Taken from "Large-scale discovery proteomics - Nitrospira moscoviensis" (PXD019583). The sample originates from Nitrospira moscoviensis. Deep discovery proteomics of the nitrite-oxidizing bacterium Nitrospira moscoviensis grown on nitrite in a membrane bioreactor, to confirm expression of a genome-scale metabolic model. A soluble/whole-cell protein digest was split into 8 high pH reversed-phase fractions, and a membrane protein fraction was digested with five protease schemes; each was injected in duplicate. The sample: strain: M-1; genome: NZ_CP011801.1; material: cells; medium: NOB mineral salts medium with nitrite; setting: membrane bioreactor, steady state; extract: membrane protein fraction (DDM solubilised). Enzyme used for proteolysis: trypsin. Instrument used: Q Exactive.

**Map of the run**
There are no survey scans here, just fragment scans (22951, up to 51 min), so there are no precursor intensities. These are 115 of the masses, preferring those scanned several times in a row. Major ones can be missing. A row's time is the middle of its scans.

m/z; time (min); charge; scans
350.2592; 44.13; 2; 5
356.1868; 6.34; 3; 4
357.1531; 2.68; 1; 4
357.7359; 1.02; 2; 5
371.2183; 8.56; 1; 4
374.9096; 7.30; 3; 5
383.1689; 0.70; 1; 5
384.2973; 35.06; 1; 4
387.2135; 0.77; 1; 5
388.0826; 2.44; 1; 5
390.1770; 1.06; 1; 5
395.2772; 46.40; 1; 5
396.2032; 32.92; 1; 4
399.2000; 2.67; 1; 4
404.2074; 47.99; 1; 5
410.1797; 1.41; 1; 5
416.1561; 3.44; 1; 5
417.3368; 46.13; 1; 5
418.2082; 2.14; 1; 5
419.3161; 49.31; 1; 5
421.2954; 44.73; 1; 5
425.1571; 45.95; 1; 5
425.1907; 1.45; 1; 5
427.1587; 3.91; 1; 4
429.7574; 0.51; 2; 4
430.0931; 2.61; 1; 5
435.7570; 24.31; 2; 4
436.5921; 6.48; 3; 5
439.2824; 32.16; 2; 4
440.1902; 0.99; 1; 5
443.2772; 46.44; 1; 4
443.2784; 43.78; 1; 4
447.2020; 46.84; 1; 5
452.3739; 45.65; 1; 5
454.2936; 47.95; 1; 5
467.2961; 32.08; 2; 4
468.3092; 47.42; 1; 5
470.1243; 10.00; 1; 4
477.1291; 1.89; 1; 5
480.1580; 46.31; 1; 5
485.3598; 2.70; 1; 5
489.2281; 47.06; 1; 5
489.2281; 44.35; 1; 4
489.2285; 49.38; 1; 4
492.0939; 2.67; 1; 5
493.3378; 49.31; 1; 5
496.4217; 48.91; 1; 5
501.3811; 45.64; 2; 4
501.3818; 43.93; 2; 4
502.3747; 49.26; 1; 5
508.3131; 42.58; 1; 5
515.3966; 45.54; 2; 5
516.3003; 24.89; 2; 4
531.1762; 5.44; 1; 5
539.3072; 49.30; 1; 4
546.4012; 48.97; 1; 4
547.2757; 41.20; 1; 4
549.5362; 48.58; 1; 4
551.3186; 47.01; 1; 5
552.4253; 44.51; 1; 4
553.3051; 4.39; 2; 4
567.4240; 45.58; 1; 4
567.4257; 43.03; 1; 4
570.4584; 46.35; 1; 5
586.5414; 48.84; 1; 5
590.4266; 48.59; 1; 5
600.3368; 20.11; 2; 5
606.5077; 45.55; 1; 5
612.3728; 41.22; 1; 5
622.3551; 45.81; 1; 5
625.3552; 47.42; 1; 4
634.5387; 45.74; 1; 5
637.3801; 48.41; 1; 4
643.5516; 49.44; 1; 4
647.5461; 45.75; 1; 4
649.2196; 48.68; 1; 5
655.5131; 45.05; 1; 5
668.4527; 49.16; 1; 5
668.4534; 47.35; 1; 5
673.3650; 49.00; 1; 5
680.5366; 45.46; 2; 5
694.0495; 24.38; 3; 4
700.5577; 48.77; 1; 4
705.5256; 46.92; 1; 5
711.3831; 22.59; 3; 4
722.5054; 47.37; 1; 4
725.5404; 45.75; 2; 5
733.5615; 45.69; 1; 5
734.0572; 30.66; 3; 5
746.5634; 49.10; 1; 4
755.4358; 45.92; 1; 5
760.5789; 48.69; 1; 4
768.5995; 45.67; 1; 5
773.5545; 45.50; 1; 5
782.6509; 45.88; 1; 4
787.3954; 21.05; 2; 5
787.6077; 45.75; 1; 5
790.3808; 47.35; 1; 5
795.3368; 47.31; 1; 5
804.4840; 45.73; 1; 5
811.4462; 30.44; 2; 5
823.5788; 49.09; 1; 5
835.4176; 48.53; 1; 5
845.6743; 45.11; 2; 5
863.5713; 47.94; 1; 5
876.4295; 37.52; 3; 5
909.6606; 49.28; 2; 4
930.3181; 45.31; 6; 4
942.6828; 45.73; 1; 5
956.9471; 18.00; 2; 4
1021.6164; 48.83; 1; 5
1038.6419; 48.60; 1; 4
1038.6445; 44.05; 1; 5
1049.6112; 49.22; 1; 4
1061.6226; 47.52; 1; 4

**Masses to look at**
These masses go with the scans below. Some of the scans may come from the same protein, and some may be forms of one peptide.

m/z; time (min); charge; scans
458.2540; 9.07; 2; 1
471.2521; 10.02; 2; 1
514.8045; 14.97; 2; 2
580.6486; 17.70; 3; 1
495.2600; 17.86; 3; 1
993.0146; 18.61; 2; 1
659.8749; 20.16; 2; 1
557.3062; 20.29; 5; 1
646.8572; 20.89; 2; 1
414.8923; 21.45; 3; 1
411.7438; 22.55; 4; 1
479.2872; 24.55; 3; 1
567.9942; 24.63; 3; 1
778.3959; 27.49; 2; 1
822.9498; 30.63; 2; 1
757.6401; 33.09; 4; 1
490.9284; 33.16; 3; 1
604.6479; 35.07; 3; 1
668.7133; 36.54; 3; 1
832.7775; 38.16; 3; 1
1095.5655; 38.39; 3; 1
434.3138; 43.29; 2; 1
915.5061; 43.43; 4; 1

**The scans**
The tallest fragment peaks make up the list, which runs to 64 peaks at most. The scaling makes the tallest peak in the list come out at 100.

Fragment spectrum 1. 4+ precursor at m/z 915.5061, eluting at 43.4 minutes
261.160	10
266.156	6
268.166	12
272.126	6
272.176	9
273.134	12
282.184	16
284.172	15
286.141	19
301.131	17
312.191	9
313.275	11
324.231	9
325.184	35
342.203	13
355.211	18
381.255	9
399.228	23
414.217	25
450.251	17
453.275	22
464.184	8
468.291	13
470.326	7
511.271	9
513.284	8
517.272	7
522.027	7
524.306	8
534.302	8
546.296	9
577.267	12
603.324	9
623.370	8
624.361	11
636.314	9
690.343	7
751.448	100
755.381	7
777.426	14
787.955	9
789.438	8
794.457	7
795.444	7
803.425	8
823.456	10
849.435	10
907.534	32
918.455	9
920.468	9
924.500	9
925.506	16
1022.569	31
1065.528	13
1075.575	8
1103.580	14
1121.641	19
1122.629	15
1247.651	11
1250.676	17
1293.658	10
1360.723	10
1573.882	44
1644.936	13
Proposed peptide: DLLGYAGDIFLNPINWLVAPIIEVDGVPSVIAHK
Posterior probability: 90%
Protein: Putative VacJ-like lipoprotein (NITMOv2_4549, A0A0K2GJ00)
Interpreted peaks:
261.160  IF internal
268.166  VAP internal
272.126  VDG internal
273.134  NW-CO internal
282.184  API internal
284.172  y2
286.141  GDI internal
301.131  NW internal
324.231  PII internal
342.203  b3
355.211  y3
399.228  b4
414.217  INW internal
453.275  PIIE internal
468.291  y4
513.284  NWLV internal
690.343  b7
751.448  y7
907.534  y9
918.455  b9
1022.569  y10
1065.528  b10
1121.641  y11
1250.676  y12
1573.882  y15
1644.936  y16

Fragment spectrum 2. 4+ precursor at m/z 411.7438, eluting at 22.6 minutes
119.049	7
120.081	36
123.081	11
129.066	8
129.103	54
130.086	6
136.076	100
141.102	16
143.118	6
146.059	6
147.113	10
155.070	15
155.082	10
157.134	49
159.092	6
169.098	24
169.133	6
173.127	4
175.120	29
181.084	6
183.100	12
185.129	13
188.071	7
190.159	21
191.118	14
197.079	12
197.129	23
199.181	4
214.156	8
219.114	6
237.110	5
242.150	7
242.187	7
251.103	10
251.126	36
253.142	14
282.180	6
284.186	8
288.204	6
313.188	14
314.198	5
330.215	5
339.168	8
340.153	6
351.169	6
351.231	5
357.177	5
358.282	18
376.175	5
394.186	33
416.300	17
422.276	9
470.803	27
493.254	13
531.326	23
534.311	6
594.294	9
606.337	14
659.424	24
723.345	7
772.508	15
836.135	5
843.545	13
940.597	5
Proposed peptide: ALQIDYPALKDKIR
Posterior probability: 99%
Protein: YokE-like PH domain-containing protein (NITMOv2_0928, A0A0K2G9U2)
Interpreted peaks:
136.076  imm(Y)
157.134  a2
175.120  y1
185.129  b2
282.180  PAL internal
288.204  y2
313.188  b3
330.215  y5²⁺
357.177  QID internal
416.300  y3
422.276  y7²⁺
470.803  y8²⁺
531.326  y4
659.424  y5
772.508  y6
843.545  y7
940.597  y8

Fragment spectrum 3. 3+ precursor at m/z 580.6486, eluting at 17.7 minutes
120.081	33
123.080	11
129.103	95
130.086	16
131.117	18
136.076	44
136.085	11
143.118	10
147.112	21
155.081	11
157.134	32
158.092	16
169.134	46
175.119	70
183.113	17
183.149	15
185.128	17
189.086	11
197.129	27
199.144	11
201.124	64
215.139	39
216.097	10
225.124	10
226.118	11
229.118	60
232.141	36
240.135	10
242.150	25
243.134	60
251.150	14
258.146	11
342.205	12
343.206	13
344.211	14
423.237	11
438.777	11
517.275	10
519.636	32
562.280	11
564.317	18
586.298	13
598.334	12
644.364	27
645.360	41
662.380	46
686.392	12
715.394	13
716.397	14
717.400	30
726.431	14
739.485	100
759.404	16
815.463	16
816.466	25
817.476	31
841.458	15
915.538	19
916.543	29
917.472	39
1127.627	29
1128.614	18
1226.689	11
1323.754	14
Proposed peptide: IDSTPVGTKDKYIFR
Posterior probability: 99%
Protein: DNA topoisomerase 1 (topA, A0A0K2G8P4)
Interpreted peaks:
120.081  imm(F)
136.076  imm(Y)
158.092  y1-NH3
175.119  y1
201.124  a2
229.118  b2
240.135  VGT-H2O internal
258.146  VGT internal
564.317  y9²⁺
598.334  y4
662.380  y11²⁺
726.431  y5
841.458  y6
1127.627  y9
1226.689  y10
1323.754  y11

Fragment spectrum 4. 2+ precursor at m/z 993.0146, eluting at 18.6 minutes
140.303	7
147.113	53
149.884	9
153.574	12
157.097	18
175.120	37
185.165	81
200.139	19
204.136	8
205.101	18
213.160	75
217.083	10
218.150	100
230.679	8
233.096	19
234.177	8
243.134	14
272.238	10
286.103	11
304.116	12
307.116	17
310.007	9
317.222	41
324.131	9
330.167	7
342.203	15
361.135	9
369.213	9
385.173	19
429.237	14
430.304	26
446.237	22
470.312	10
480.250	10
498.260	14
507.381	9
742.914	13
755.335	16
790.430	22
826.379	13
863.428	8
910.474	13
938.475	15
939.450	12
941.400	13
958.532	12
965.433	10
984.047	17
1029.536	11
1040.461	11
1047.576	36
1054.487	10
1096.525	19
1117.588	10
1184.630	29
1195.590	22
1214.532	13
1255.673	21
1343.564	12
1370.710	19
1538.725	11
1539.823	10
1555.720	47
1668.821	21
Proposed peptide: VLESSVDAHGTVGSTDIVAK
Posterior probability: 99%
Protein: Lipoprotein (NITMOv2_1176, A0A0K2GAH5)
Interpreted peaks:
147.113  y1
157.097  VG internal
185.165  a2
200.139  y2-H2O
213.160  b2
217.083  ES internal
218.150  y2
243.134  LE internal
286.103  ESS-H2O internal
304.116  ESS internal
317.222  y3
324.131  DAH internal
330.167  LES internal
342.203  b3
361.135  GSTD internal
429.237  b4
430.304  y4
498.260  b5-H2O
790.430  y8
938.475  b9
1047.576  y11
1096.525  b11
1184.630  y12
1195.590  b12
1255.673  y13
1370.710  y14
1555.720  b16
1668.821  b17

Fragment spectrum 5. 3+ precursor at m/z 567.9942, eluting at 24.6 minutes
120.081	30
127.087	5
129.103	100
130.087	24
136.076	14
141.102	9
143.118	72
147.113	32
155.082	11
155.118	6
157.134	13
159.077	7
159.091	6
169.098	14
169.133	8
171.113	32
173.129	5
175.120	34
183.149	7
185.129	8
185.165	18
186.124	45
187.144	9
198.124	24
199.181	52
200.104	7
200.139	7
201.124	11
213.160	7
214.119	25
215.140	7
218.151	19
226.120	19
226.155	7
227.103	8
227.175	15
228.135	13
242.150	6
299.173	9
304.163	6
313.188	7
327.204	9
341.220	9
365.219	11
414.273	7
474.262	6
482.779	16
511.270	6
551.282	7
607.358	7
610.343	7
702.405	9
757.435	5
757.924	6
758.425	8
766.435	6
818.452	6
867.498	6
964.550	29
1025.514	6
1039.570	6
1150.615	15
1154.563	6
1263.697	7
Proposed peptide: AVQALIDRLDNKFAK
Posterior probability: 99%
Protein: D-arabinose 5-phosphate isomerase (kdsD, A0A0K2GFH1)
Interpreted peaks:
120.081  imm(F)
129.103  y1-H2O
130.087  y1-NH3
143.118  a2
147.113  y1
171.113  b2
200.139  y2-H2O
201.124  y2-NH3
218.151  y2
299.173  b3
313.188  QAL internal
365.219  y3
607.358  y5
610.343  y10²⁺
702.405  y12²⁺
757.435  y13-H2O²⁺
757.924  y13-NH3²⁺
758.425  y13-NH3²⁺ 13C
766.435  y13²⁺

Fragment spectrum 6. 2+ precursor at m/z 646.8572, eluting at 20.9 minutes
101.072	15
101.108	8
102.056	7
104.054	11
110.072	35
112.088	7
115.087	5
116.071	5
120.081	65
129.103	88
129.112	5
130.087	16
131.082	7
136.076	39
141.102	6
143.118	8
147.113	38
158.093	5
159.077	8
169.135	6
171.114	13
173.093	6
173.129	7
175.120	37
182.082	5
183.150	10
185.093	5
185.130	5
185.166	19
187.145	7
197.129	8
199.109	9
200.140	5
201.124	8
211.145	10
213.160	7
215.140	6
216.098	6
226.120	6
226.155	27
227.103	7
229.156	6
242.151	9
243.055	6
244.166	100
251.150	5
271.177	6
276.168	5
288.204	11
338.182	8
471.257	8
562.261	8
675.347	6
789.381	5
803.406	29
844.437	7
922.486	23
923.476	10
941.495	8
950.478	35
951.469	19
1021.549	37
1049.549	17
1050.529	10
Proposed peptide: FREELQFVPK
Posterior probability: 99%
Protein: Putative TonB-dependent receptor (NITMOv2_0554, A0A0K2G7T3)
Interpreted peaks:
101.072  imm(Q)
101.108  imm(K)
102.056  imm(E)
112.088  imm(R-NH3)
120.081  imm(F)
129.103  y1-H2O
130.087  y1-NH3
147.113  y1
226.155  y2-H2O
244.166  y2
338.182  b5²⁺
562.261  b4
675.347  b5
803.406  b6
922.486  a7
950.478  b7
1021.549  a8
1049.549  b8

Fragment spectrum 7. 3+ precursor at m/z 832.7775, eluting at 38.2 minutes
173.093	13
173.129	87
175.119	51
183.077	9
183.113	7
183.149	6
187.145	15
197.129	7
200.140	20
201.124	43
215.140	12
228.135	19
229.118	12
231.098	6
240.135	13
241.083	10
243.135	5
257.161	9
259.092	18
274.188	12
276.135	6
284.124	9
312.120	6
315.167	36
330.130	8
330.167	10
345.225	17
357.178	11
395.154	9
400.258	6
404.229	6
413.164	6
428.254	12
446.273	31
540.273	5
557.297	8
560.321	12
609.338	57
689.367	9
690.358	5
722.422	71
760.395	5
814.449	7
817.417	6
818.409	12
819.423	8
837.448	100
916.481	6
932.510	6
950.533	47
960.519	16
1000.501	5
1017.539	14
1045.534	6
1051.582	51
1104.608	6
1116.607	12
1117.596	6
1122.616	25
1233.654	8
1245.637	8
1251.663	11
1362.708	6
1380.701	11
Proposed peptide: SLNLEKFQGVEEATLDLYTAVR
Posterior probability: 99%
Protein: Putative VacJ-like lipoprotein (NITMOv2_4549, A0A0K2GJ00)
Interpreted peaks:
173.093  AT internal
173.129  a2
175.119  y1
183.113  b2-H2O
187.145  TL-CO internal
197.129  TL-H2O internal
200.140  LN-CO internal
201.124  b2
215.140  TL internal
228.135  LN internal
229.118  VE internal
231.098  EE-CO internal
241.083  EE-H2O internal
243.135  LE internal
257.161  y2-NH3
259.092  EE internal
274.188  y2
276.135  FQ internal
312.120  EEA-H2O internal
315.167  b3
330.130  EEA internal
330.167  TLD internal
345.225  y3
357.178  NLE internal
400.258  a4
404.229  KFQ internal
428.254  b4
446.273  y4
540.273  b5-NH3
557.297  b5
609.338  y5
722.422  y6
760.395  y14-NH3²⁺
814.449  b7-H2O
837.448  y7
950.533  y8
960.519  b8
1017.539  b9
1051.582  y9
1104.608  y10-H2O
1116.607  b10
1122.616  y10
1233.654  y11-H2O
1251.663  y11
1380.701  y12

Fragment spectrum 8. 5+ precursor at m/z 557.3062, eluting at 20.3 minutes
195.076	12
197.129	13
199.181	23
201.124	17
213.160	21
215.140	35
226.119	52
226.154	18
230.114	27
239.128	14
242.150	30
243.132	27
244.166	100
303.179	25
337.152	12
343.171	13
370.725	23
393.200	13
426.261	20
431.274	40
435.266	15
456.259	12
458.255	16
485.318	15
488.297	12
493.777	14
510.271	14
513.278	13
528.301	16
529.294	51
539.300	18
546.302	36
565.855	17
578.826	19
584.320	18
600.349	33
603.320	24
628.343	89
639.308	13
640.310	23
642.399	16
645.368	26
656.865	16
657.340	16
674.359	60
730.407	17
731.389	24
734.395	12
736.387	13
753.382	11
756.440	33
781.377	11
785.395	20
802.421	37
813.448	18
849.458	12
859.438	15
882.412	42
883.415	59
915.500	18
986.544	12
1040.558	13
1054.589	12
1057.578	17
Proposed peptide: unknown

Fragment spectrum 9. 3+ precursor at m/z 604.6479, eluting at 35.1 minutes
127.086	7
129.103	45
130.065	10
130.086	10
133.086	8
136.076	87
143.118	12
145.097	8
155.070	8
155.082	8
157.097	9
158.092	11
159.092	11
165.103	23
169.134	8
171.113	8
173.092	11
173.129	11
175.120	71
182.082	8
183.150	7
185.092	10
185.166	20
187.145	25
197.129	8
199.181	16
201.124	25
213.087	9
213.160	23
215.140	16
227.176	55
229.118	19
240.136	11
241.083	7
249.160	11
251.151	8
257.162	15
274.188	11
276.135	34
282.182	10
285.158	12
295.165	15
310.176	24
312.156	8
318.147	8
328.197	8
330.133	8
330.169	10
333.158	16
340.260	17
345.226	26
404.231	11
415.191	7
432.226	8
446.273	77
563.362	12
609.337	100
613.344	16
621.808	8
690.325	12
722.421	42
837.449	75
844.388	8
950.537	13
Compared with scan 7, this peptide measures about 684.39 Da lighter. The peaks in common include that scan's y1, y2, y3, y4, y5, y6, y7 and y8. Moved by the same mass: that scan's b8 to 276.135 (b2 here), b9 to 333.158 (b3 here), b10 to 432.226 (b4 here).
Proposed peptide: FQGVEEATLDLYTAVR
Posterior probability: 99%
Protein: Putative VacJ-like lipoprotein (NITMOv2_4549, A0A0K2GJ00)
Interpreted peaks:
129.103  GV-CO internal
136.076  imm(Y)
143.118  AV-CO internal
145.097  AT-CO internal
155.082  AT-H2O internal
157.097  GV internal
158.092  y1-NH3
171.113  AV internal
173.092  AT internal
175.120  y1
187.145  TL-CO internal
197.129  TL-H2O internal
201.124  VE-CO internal
215.140  TL internal
229.118  VE internal
257.162  y2-NH3
274.188  y2
276.135  b2
285.158  QGV internal
312.156  TLD-H2O internal
328.197  y3-NH3
330.133  EEA internal
330.169  TLD internal
333.158  b3
345.226  y3
404.231  a4
432.226  b4
446.273  y4
609.337  y5
722.421  y6
837.449  y7
844.388  b8-H2O
950.537  y8

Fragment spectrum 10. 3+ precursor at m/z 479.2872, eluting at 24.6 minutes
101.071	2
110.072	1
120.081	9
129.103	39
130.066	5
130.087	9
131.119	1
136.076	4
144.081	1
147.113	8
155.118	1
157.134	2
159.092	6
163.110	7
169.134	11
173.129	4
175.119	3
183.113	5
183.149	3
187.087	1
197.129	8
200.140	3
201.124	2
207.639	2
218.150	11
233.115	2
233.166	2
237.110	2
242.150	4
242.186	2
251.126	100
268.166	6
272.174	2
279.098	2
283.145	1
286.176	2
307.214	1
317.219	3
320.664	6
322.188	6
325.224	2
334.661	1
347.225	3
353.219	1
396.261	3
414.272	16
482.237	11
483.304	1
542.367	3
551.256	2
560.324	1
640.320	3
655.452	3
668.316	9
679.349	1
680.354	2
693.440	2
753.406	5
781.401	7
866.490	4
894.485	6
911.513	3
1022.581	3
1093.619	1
Proposed peptide: [-17.0265]-QVDRWILKPVAK
Posterior probability: 99%
Protein: Putative VacJ-like lipoprotein (NITMOv2_4549, A0A0K2GJ00)
Interpreted peaks:
101.071  imm(Q)
129.103  y1-H2O
130.087  y1-NH3
147.113  y1
159.092  imm(W)
183.113  a2
200.140  y2-H2O
201.124  y2-NH3
207.639  y4²⁺
218.150  y2
268.166  PVA internal
317.219  y3
325.224  KPV internal
334.661  b5²⁺
396.261  y4-H2O
414.272  y4
482.237  b4
542.367  y5
560.324  b9²⁺
640.320  a5
655.452  y6
668.316  b5
753.406  a6
781.401  b6
866.490  a7
894.485  b7
1022.581  b8

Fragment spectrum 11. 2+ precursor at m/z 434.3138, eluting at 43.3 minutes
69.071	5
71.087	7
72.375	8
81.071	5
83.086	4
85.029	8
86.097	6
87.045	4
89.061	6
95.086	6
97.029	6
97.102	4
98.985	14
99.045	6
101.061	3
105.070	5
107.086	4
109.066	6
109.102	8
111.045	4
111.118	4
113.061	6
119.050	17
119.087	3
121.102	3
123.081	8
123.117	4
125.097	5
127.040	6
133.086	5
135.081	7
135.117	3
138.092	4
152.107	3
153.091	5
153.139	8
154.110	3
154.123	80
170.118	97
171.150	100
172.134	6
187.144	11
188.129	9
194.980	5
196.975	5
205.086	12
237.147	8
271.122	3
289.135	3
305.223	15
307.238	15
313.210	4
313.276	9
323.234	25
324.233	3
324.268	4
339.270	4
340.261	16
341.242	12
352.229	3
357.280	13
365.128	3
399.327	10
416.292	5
Proposed peptide: not identified

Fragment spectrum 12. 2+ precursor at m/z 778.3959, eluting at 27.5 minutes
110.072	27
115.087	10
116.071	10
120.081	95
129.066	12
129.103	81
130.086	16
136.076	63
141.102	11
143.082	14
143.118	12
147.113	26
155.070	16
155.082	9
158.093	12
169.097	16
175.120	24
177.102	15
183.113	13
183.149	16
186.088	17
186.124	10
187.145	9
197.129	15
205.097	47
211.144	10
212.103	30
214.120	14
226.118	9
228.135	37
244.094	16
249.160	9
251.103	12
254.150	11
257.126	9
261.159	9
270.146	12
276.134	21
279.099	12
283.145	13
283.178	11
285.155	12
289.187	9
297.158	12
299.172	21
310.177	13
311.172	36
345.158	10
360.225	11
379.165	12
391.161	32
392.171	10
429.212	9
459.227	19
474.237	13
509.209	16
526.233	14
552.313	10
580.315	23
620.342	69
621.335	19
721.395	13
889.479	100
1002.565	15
Proposed peptide: FGADYLPATPNVYK
Posterior probability: 99%
Protein: DNA topoisomerase 1 (topA, A0A0K2G8P4)
Interpreted peaks:
120.081  imm(F)
129.103  y1-H2O
130.086  y1-NH3
136.076  imm(Y)
147.113  y1
177.102  a2
205.097  b2
244.094  GAD internal
270.146  PAT internal
276.134  b3
310.177  y2
311.172  PNV internal
391.161  b4
474.237  PNVY internal
620.342  y5
721.395  y6
889.479  y8
1002.565  y9

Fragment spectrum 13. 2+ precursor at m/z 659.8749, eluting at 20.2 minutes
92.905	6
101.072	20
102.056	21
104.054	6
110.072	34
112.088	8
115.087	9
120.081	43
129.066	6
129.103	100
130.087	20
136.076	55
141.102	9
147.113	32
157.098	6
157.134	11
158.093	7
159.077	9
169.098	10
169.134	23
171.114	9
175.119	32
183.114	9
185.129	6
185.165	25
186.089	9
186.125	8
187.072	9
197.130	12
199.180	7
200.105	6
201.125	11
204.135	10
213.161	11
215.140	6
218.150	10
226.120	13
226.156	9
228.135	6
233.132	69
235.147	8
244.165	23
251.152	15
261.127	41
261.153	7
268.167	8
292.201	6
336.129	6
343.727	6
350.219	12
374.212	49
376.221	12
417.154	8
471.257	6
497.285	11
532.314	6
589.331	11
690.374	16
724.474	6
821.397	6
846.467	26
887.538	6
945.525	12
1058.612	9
Proposed peptide: M[+15.9949]ILVGVTGGVATGK
Posterior probability: 99%
Protein: Dephospho-CoA kinase (coaE, A0A0K2G924)
Interpreted peaks:
104.054  imm(M)
129.103  y1-H2O
130.087  y1-NH3
147.113  y1
186.125  y2-H2O
197.130  b2-CH4SO
204.135  y2
228.135  GVA internal
233.132  a2
261.127  b2
374.212  b3
376.221  y4
532.314  y6
589.331  y7
690.374  y8
846.467  y10
945.525  y11
1058.612  y12

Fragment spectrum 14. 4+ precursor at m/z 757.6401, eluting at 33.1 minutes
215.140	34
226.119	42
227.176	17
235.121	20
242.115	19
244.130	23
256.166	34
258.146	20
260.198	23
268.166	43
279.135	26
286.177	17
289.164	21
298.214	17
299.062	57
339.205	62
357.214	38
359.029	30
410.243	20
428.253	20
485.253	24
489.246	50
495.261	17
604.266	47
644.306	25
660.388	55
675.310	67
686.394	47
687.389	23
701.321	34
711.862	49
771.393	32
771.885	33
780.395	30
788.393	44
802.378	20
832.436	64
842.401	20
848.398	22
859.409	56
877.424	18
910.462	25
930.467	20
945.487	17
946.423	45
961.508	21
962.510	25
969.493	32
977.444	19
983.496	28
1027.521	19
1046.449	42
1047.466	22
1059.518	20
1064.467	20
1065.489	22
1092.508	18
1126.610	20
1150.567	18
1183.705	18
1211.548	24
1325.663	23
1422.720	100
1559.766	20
Proposed peptide: IAATLASTGTSSFFLHPAEGVHGDLGMLAR
Posterior probability: 90%
Protein: D-arabinose 5-phosphate isomerase (kdsD, A0A0K2GFH1)
Interpreted peaks:
226.119  AAT-H2O internal
244.130  AAT internal
256.166  b3
268.166  ATL-H2O internal
286.177  ATL internal
339.205  b4-H2O
357.214  b4
485.253  y9²⁺
495.261  SFFL internal
660.388  y6
711.862  y14²⁺
771.393  y15-H2O²⁺
771.885  y15-NH3²⁺
780.395  y15²⁺
832.436  y8
910.462  y17²⁺
969.493  y9
1027.521  y19²⁺
1325.663  y13
1422.720  y14
1559.766  y15

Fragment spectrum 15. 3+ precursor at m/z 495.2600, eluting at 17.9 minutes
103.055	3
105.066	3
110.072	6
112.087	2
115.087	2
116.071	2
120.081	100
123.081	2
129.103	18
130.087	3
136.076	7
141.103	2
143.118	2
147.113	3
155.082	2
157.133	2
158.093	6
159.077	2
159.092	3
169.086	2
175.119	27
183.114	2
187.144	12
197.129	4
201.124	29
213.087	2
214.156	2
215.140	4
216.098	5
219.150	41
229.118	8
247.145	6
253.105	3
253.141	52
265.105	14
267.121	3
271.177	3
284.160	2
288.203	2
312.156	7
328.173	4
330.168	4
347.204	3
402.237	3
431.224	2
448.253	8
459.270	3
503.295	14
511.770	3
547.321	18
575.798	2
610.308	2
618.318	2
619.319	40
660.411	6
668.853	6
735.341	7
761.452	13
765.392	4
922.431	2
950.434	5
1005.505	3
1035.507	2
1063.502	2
Proposed peptide: FVSQTRFDGSALR
Posterior probability: 99%
Protein: Lipoprotein (NITMOv2_1176, A0A0K2GAH5)
Interpreted peaks:
112.087  imm(R-NH3)
120.081  imm(F)
158.093  y1-NH3
159.077  SA internal
175.119  y1
216.098  SQ internal
219.150  a2
247.145  b2
271.177  y2-NH3
288.203  y2
503.295  y5
511.770  y9²⁺
575.798  y10²⁺
610.308  y11-H2O²⁺
618.318  y6
619.319  y11²⁺
668.853  y12²⁺
765.392  y7
1005.505  y9-NH3

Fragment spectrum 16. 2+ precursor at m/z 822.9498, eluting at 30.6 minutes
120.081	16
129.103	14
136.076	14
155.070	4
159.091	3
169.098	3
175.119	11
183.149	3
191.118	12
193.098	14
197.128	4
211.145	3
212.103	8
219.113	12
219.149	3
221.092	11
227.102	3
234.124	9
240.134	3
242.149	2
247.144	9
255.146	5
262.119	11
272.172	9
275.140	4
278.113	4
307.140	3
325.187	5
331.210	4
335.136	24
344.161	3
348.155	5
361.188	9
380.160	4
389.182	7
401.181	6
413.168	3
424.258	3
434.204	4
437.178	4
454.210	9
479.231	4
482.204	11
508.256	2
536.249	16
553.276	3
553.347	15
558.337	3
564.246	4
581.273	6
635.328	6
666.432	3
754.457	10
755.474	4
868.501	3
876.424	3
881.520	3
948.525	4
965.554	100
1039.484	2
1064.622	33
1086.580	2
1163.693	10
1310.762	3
Proposed peptide: GYNFVVPNPVQVGVR
Posterior probability: 99%
Protein: Putative VacJ-like lipoprotein (NITMOv2_4549, A0A0K2GJ00)
Interpreted peaks:
120.081  imm(F)
136.076  imm(Y)
175.119  y1
193.098  a2
197.128  VP internal
212.103  PN internal
219.149  FV-CO internal
221.092  b2
234.124  NF-CO internal
247.144  FV internal
262.119  NF internal
278.113  YN internal
307.140  a3
325.187  PVQ internal
331.210  y3
335.136  b3
361.188  NFV internal
424.258  PVQV internal
454.210  a4
482.204  b4
553.276  a5
558.337  y5
564.246  b5-NH3
581.273  b5
754.457  y7
868.501  y8
948.525  y9-NH3
965.554  y9
1064.622  y10
1163.693  y11
1310.762  y12

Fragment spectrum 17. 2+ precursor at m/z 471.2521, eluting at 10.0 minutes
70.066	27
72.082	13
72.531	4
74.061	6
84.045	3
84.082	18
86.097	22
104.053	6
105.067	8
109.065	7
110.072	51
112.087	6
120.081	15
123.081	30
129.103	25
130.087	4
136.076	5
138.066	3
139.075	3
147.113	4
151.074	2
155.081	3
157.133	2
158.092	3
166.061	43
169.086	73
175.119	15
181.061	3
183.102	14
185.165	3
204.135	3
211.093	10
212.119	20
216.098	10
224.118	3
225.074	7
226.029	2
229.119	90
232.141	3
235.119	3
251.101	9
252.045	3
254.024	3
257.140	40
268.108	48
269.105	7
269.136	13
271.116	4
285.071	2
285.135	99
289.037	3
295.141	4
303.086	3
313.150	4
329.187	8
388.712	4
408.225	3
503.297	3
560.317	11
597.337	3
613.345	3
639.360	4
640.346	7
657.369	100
Proposed peptide: FHPGGTLGR
Posterior probability: 99%
Protein: D-arabinose 5-phosphate isomerase (kdsD, A0A0K2GFH1)
Interpreted peaks:
70.066  imm(P)
74.061  imm(T)
86.097  imm(L/I)
110.072  imm(H)
112.087  imm(R-NH3)
120.081  imm(F)
155.081  PG internal
158.092  y1-NH3
175.119  y1
216.098  GGT internal
232.141  y2
235.119  HP internal
257.140  a2
285.135  b2
313.150  PGGT internal
329.187  y7²⁺
388.712  y8-H2O²⁺
503.297  y5
560.317  y6
639.360  y7-H2O
640.346  y7-NH3
657.369  y7

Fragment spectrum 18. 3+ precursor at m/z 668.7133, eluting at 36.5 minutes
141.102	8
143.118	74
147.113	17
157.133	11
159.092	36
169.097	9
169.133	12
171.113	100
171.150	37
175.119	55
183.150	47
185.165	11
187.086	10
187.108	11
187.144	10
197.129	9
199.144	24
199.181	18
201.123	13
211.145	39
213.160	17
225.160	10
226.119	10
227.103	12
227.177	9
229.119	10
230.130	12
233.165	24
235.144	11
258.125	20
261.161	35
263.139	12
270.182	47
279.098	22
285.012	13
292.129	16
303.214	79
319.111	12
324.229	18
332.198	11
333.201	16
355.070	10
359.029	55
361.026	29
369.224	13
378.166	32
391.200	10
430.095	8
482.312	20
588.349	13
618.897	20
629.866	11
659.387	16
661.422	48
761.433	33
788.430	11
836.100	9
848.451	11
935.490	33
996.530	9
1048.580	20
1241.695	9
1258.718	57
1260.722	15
Proposed peptide: AVVVYDVPLLFEAGIDKR
Posterior probability: 99%
Protein: Dephospho-CoA kinase (coaE, A0A0K2G924)
Interpreted peaks:
143.118  a2
171.113  b2
175.119  y1
270.182  b3
303.214  y2
324.229  PLL internal
378.166  VYD internal
588.349  y5
629.866  y11²⁺
659.387  y6
788.430  y7
935.490  y8
1048.580  y9
1241.695  y11-NH3
1258.718  y11

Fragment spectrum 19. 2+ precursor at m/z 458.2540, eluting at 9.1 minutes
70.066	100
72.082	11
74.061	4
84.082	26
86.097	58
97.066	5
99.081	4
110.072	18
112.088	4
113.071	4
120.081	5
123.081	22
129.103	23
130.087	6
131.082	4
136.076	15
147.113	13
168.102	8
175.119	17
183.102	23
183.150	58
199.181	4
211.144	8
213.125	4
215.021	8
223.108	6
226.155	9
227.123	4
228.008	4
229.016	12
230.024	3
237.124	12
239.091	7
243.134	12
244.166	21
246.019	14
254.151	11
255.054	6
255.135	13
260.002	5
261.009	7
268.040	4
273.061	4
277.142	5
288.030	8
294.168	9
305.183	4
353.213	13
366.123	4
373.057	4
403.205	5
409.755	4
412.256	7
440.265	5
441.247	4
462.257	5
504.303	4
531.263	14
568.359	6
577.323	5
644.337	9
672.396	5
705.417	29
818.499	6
Proposed peptide: GTLLQNNR
Posterior probability: 98%
Protein: Putative TonB-dependent receptor (NITMOv2_0554, A0A0K2G7T3)
Interpreted peaks:
74.061  imm(T)
86.097  imm(L/I)
112.088  imm(R-NH3)
131.082  a2
175.119  y1
244.166  a3
254.151  b3-H2O
403.205  y3
531.263  y4
644.337  y5

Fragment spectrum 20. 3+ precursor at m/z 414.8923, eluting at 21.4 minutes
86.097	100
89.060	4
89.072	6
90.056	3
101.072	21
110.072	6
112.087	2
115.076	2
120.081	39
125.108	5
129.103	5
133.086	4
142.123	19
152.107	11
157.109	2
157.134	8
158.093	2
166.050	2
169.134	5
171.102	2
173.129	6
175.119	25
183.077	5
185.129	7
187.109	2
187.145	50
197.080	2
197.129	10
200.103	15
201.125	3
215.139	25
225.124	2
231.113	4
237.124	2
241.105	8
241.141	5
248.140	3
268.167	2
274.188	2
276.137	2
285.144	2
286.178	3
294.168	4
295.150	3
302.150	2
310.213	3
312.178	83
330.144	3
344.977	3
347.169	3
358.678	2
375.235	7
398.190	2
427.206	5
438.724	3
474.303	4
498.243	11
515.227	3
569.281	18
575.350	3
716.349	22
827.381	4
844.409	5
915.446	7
Proposed peptide: LTLAQFAADHR
Posterior probability: 99%
Protein: Putative TonB-dependent receptor (NITMOv2_0554, A0A0K2G7T3)
Interpreted peaks:
86.097  imm(L/I)
101.072  imm(Q)
110.072  imm(H)
112.087  imm(R-NH3)
120.081  imm(F)
157.109  y1-H2O
157.134  LA-CO internal
158.093  y1-NH3
175.119  y1
185.129  LA internal
187.145  a2
197.129  b2-H2O
200.103  AQ internal
215.139  b2
268.167  TLA-H2O internal
276.137  y5-H2O²⁺
285.144  y5²⁺
286.178  TLA internal
294.168  y2-H2O
295.150  y2-NH3
310.213  b3-H2O
312.178  y2
347.169  AQF internal
358.678  y6²⁺
427.206  y3
498.243  y4
569.281  y5
716.349  y6
827.381  y7-NH3
844.409  y7
915.446  y8

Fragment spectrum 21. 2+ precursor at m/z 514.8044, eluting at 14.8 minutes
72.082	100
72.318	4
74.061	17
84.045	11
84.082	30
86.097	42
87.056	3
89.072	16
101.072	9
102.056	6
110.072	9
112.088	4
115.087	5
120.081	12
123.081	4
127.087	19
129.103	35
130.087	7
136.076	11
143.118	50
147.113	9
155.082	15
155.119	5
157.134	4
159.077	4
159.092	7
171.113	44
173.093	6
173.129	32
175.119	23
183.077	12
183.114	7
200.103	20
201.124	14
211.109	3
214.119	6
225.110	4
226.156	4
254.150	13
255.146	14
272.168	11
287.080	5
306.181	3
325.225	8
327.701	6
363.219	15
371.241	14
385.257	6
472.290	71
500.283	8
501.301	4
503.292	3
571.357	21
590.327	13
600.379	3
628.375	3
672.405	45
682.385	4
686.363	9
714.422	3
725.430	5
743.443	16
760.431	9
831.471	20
Proposed peptide: none found

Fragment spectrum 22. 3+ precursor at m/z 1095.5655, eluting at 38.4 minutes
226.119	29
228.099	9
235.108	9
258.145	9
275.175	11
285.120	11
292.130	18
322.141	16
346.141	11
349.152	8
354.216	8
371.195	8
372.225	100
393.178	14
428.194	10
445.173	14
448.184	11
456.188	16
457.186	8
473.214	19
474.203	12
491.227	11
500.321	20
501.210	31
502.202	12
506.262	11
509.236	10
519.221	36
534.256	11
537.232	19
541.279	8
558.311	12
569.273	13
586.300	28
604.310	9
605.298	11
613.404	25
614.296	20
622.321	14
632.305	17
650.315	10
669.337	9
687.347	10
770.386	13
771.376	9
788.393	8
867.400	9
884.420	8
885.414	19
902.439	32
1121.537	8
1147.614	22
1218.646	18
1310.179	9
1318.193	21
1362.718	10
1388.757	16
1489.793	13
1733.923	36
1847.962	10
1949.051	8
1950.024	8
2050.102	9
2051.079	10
Proposed peptide: GSTGYAIPGFGNLTTNPFTGLAGTNFDLKPQK
Posterior probability: 90%
Protein: Putative TonB-dependent receptor (NITMOv2_0554, A0A0K2G7T3)
Interpreted peaks:
226.119  PQ internal
228.099  b3-H2O
235.108  YA internal
258.145  y2-NH3
275.175  y2
285.120  b4-H2O
292.130  GYA internal
322.141  TGY internal
354.216  y3-H2O
372.225  y3
393.178  TGYA internal
448.184  b5-H2O
473.214  PGFGN internal
500.321  y4
509.236  a6
519.221  b6-H2O
537.232  b6
586.300  PGFGNL internal
613.404  y5
622.321  a7
632.305  b7-H2O
650.315  b7
1147.614  y10
1218.646  y11
1318.193  y25²⁺
1388.757  y13
1489.793  y14
1733.923  y16
1847.962  y17

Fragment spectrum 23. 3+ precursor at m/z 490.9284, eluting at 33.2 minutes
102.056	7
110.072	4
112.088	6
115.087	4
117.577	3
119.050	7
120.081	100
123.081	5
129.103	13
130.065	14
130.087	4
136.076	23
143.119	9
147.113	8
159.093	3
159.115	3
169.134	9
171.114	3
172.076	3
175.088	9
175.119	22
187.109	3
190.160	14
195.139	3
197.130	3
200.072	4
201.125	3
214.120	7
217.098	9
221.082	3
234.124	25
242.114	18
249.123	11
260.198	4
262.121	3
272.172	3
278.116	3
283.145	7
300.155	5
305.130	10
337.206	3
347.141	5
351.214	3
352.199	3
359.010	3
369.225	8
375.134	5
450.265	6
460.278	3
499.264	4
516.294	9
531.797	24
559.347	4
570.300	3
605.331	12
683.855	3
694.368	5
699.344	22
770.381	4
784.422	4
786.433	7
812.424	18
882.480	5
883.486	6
Proposed peptide: NFFYNLRFPPR
Posterior probability: 99%
Protein: Putative VacJ-like lipoprotein (NITMOv2_4549, A0A0K2GJ00)
Interpreted peaks:
112.088  imm(R-NH3)
120.081  imm(F)
136.076  imm(Y)
175.119  y1
234.124  a2
262.121  b2
272.172  y2
278.116  YN internal
351.214  y3-H2O
352.199  y3-NH3
369.225  y3
450.265  y7²⁺
499.264  y4-NH3
516.294  y4
531.797  y8²⁺
605.331  y9²⁺

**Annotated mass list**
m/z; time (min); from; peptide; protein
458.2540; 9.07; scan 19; GTLLQNNR; Putative TonB-dependent receptor (A0A0K2G7T3)
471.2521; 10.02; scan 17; FHPGGTLGR; kdsD
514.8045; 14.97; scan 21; unknown; -
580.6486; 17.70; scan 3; IDSTPVGTKDKYIFR; topA
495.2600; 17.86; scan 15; FVSQTRFDGSALR; Lipoprotein (A0A0K2GAH5)
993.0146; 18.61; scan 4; VLESSVDAHGTVGSTDIVAK; Lipoprotein (A0A0K2GAH5)
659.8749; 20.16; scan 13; M[+15.9949]ILVGVTGGVATGK; coaE
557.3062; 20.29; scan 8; unknown; -
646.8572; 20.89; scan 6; FREELQFVPK; Putative TonB-dependent receptor (A0A0K2G7T3)
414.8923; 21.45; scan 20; LTLAQFAADHR; Putative TonB-dependent receptor (A0A0K2G7T3)
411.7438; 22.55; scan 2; ALQIDYPALKDKIR; YokE-like PH domain-containing protein (A0A0K2G9U2)
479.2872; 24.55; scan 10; [-17.0265]-QVDRWILKPVAK; Putative VacJ-like lipoprotein (A0A0K2GJ00)
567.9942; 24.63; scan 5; AVQALIDRLDNKFAK; kdsD
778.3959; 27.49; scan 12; FGADYLPATPNVYK; topA
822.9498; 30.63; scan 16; GYNFVVPNPVQVGVR; Putative VacJ-like lipoprotein (A0A0K2GJ00)
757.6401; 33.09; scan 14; IAATLASTGTSSFFLHPAEGVHGDLGMLAR; kdsD
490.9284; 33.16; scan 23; NFFYNLRFPPR; Putative VacJ-like lipoprotein (A0A0K2GJ00)
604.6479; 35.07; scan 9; FQGVEEATLDLYTAVR; Putative VacJ-like lipoprotein (A0A0K2GJ00)
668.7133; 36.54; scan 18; AVVVYDVPLLFEAGIDKR; coaE
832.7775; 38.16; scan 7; SLNLEKFQGVEEATLDLYTAVR; Putative VacJ-like lipoprotein (A0A0K2GJ00)
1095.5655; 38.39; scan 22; GSTGYAIPGFGNLTTNPFTGLAGTNFDLKPQK; Putative TonB-dependent receptor (A0A0K2G7T3)
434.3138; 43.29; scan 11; unknown; -
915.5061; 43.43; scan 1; DLLGYAGDIFLNPINWLVAPIIEVDGVPSVIAHK; Putative VacJ-like lipoprotein (A0A0K2GJ00)

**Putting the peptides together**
- Scans 1, 7, 9, 10, 16 and 23: 6 peptides of Putative VacJ-like lipoprotein (NITMOv2_4549, A0A0K2GJ00). These scans cover residues 99-136, 210-243 and 265-286 of its 299 residues.
- Scans 3 and 12: 2 peptides of DNA topoisomerase 1 (topA, A0A0K2G8P4). These scans cover residues 329-342 and 400-414 of its 780 residues.
- Scans 4 and 15: 2 peptides of Lipoprotein (NITMOv2_1176, A0A0K2GAH5). These scans cover residues 123-142 and 193-205 of its 207 residues.
- Scans 5, 14 and 17: 3 peptides of D-arabinose 5-phosphate isomerase (kdsD, A0A0K2GFH1). These scans cover residues 39-53, 80-109 and 205-213 of its 342 residues.
- Scans 6, 19, 20 and 22: 4 peptides of Putative TonB-dependent receptor (NITMOv2_0554, A0A0K2G7T3). These scans cover residues 338-348, 459-466, 476-485 and 544-575 of its 796 residues.
- Scans 13 and 18: 2 peptides of Dephospho-CoA kinase (coaE, A0A0K2G924). These scans cover residues 1-14 and 109-126 of its 199 residues.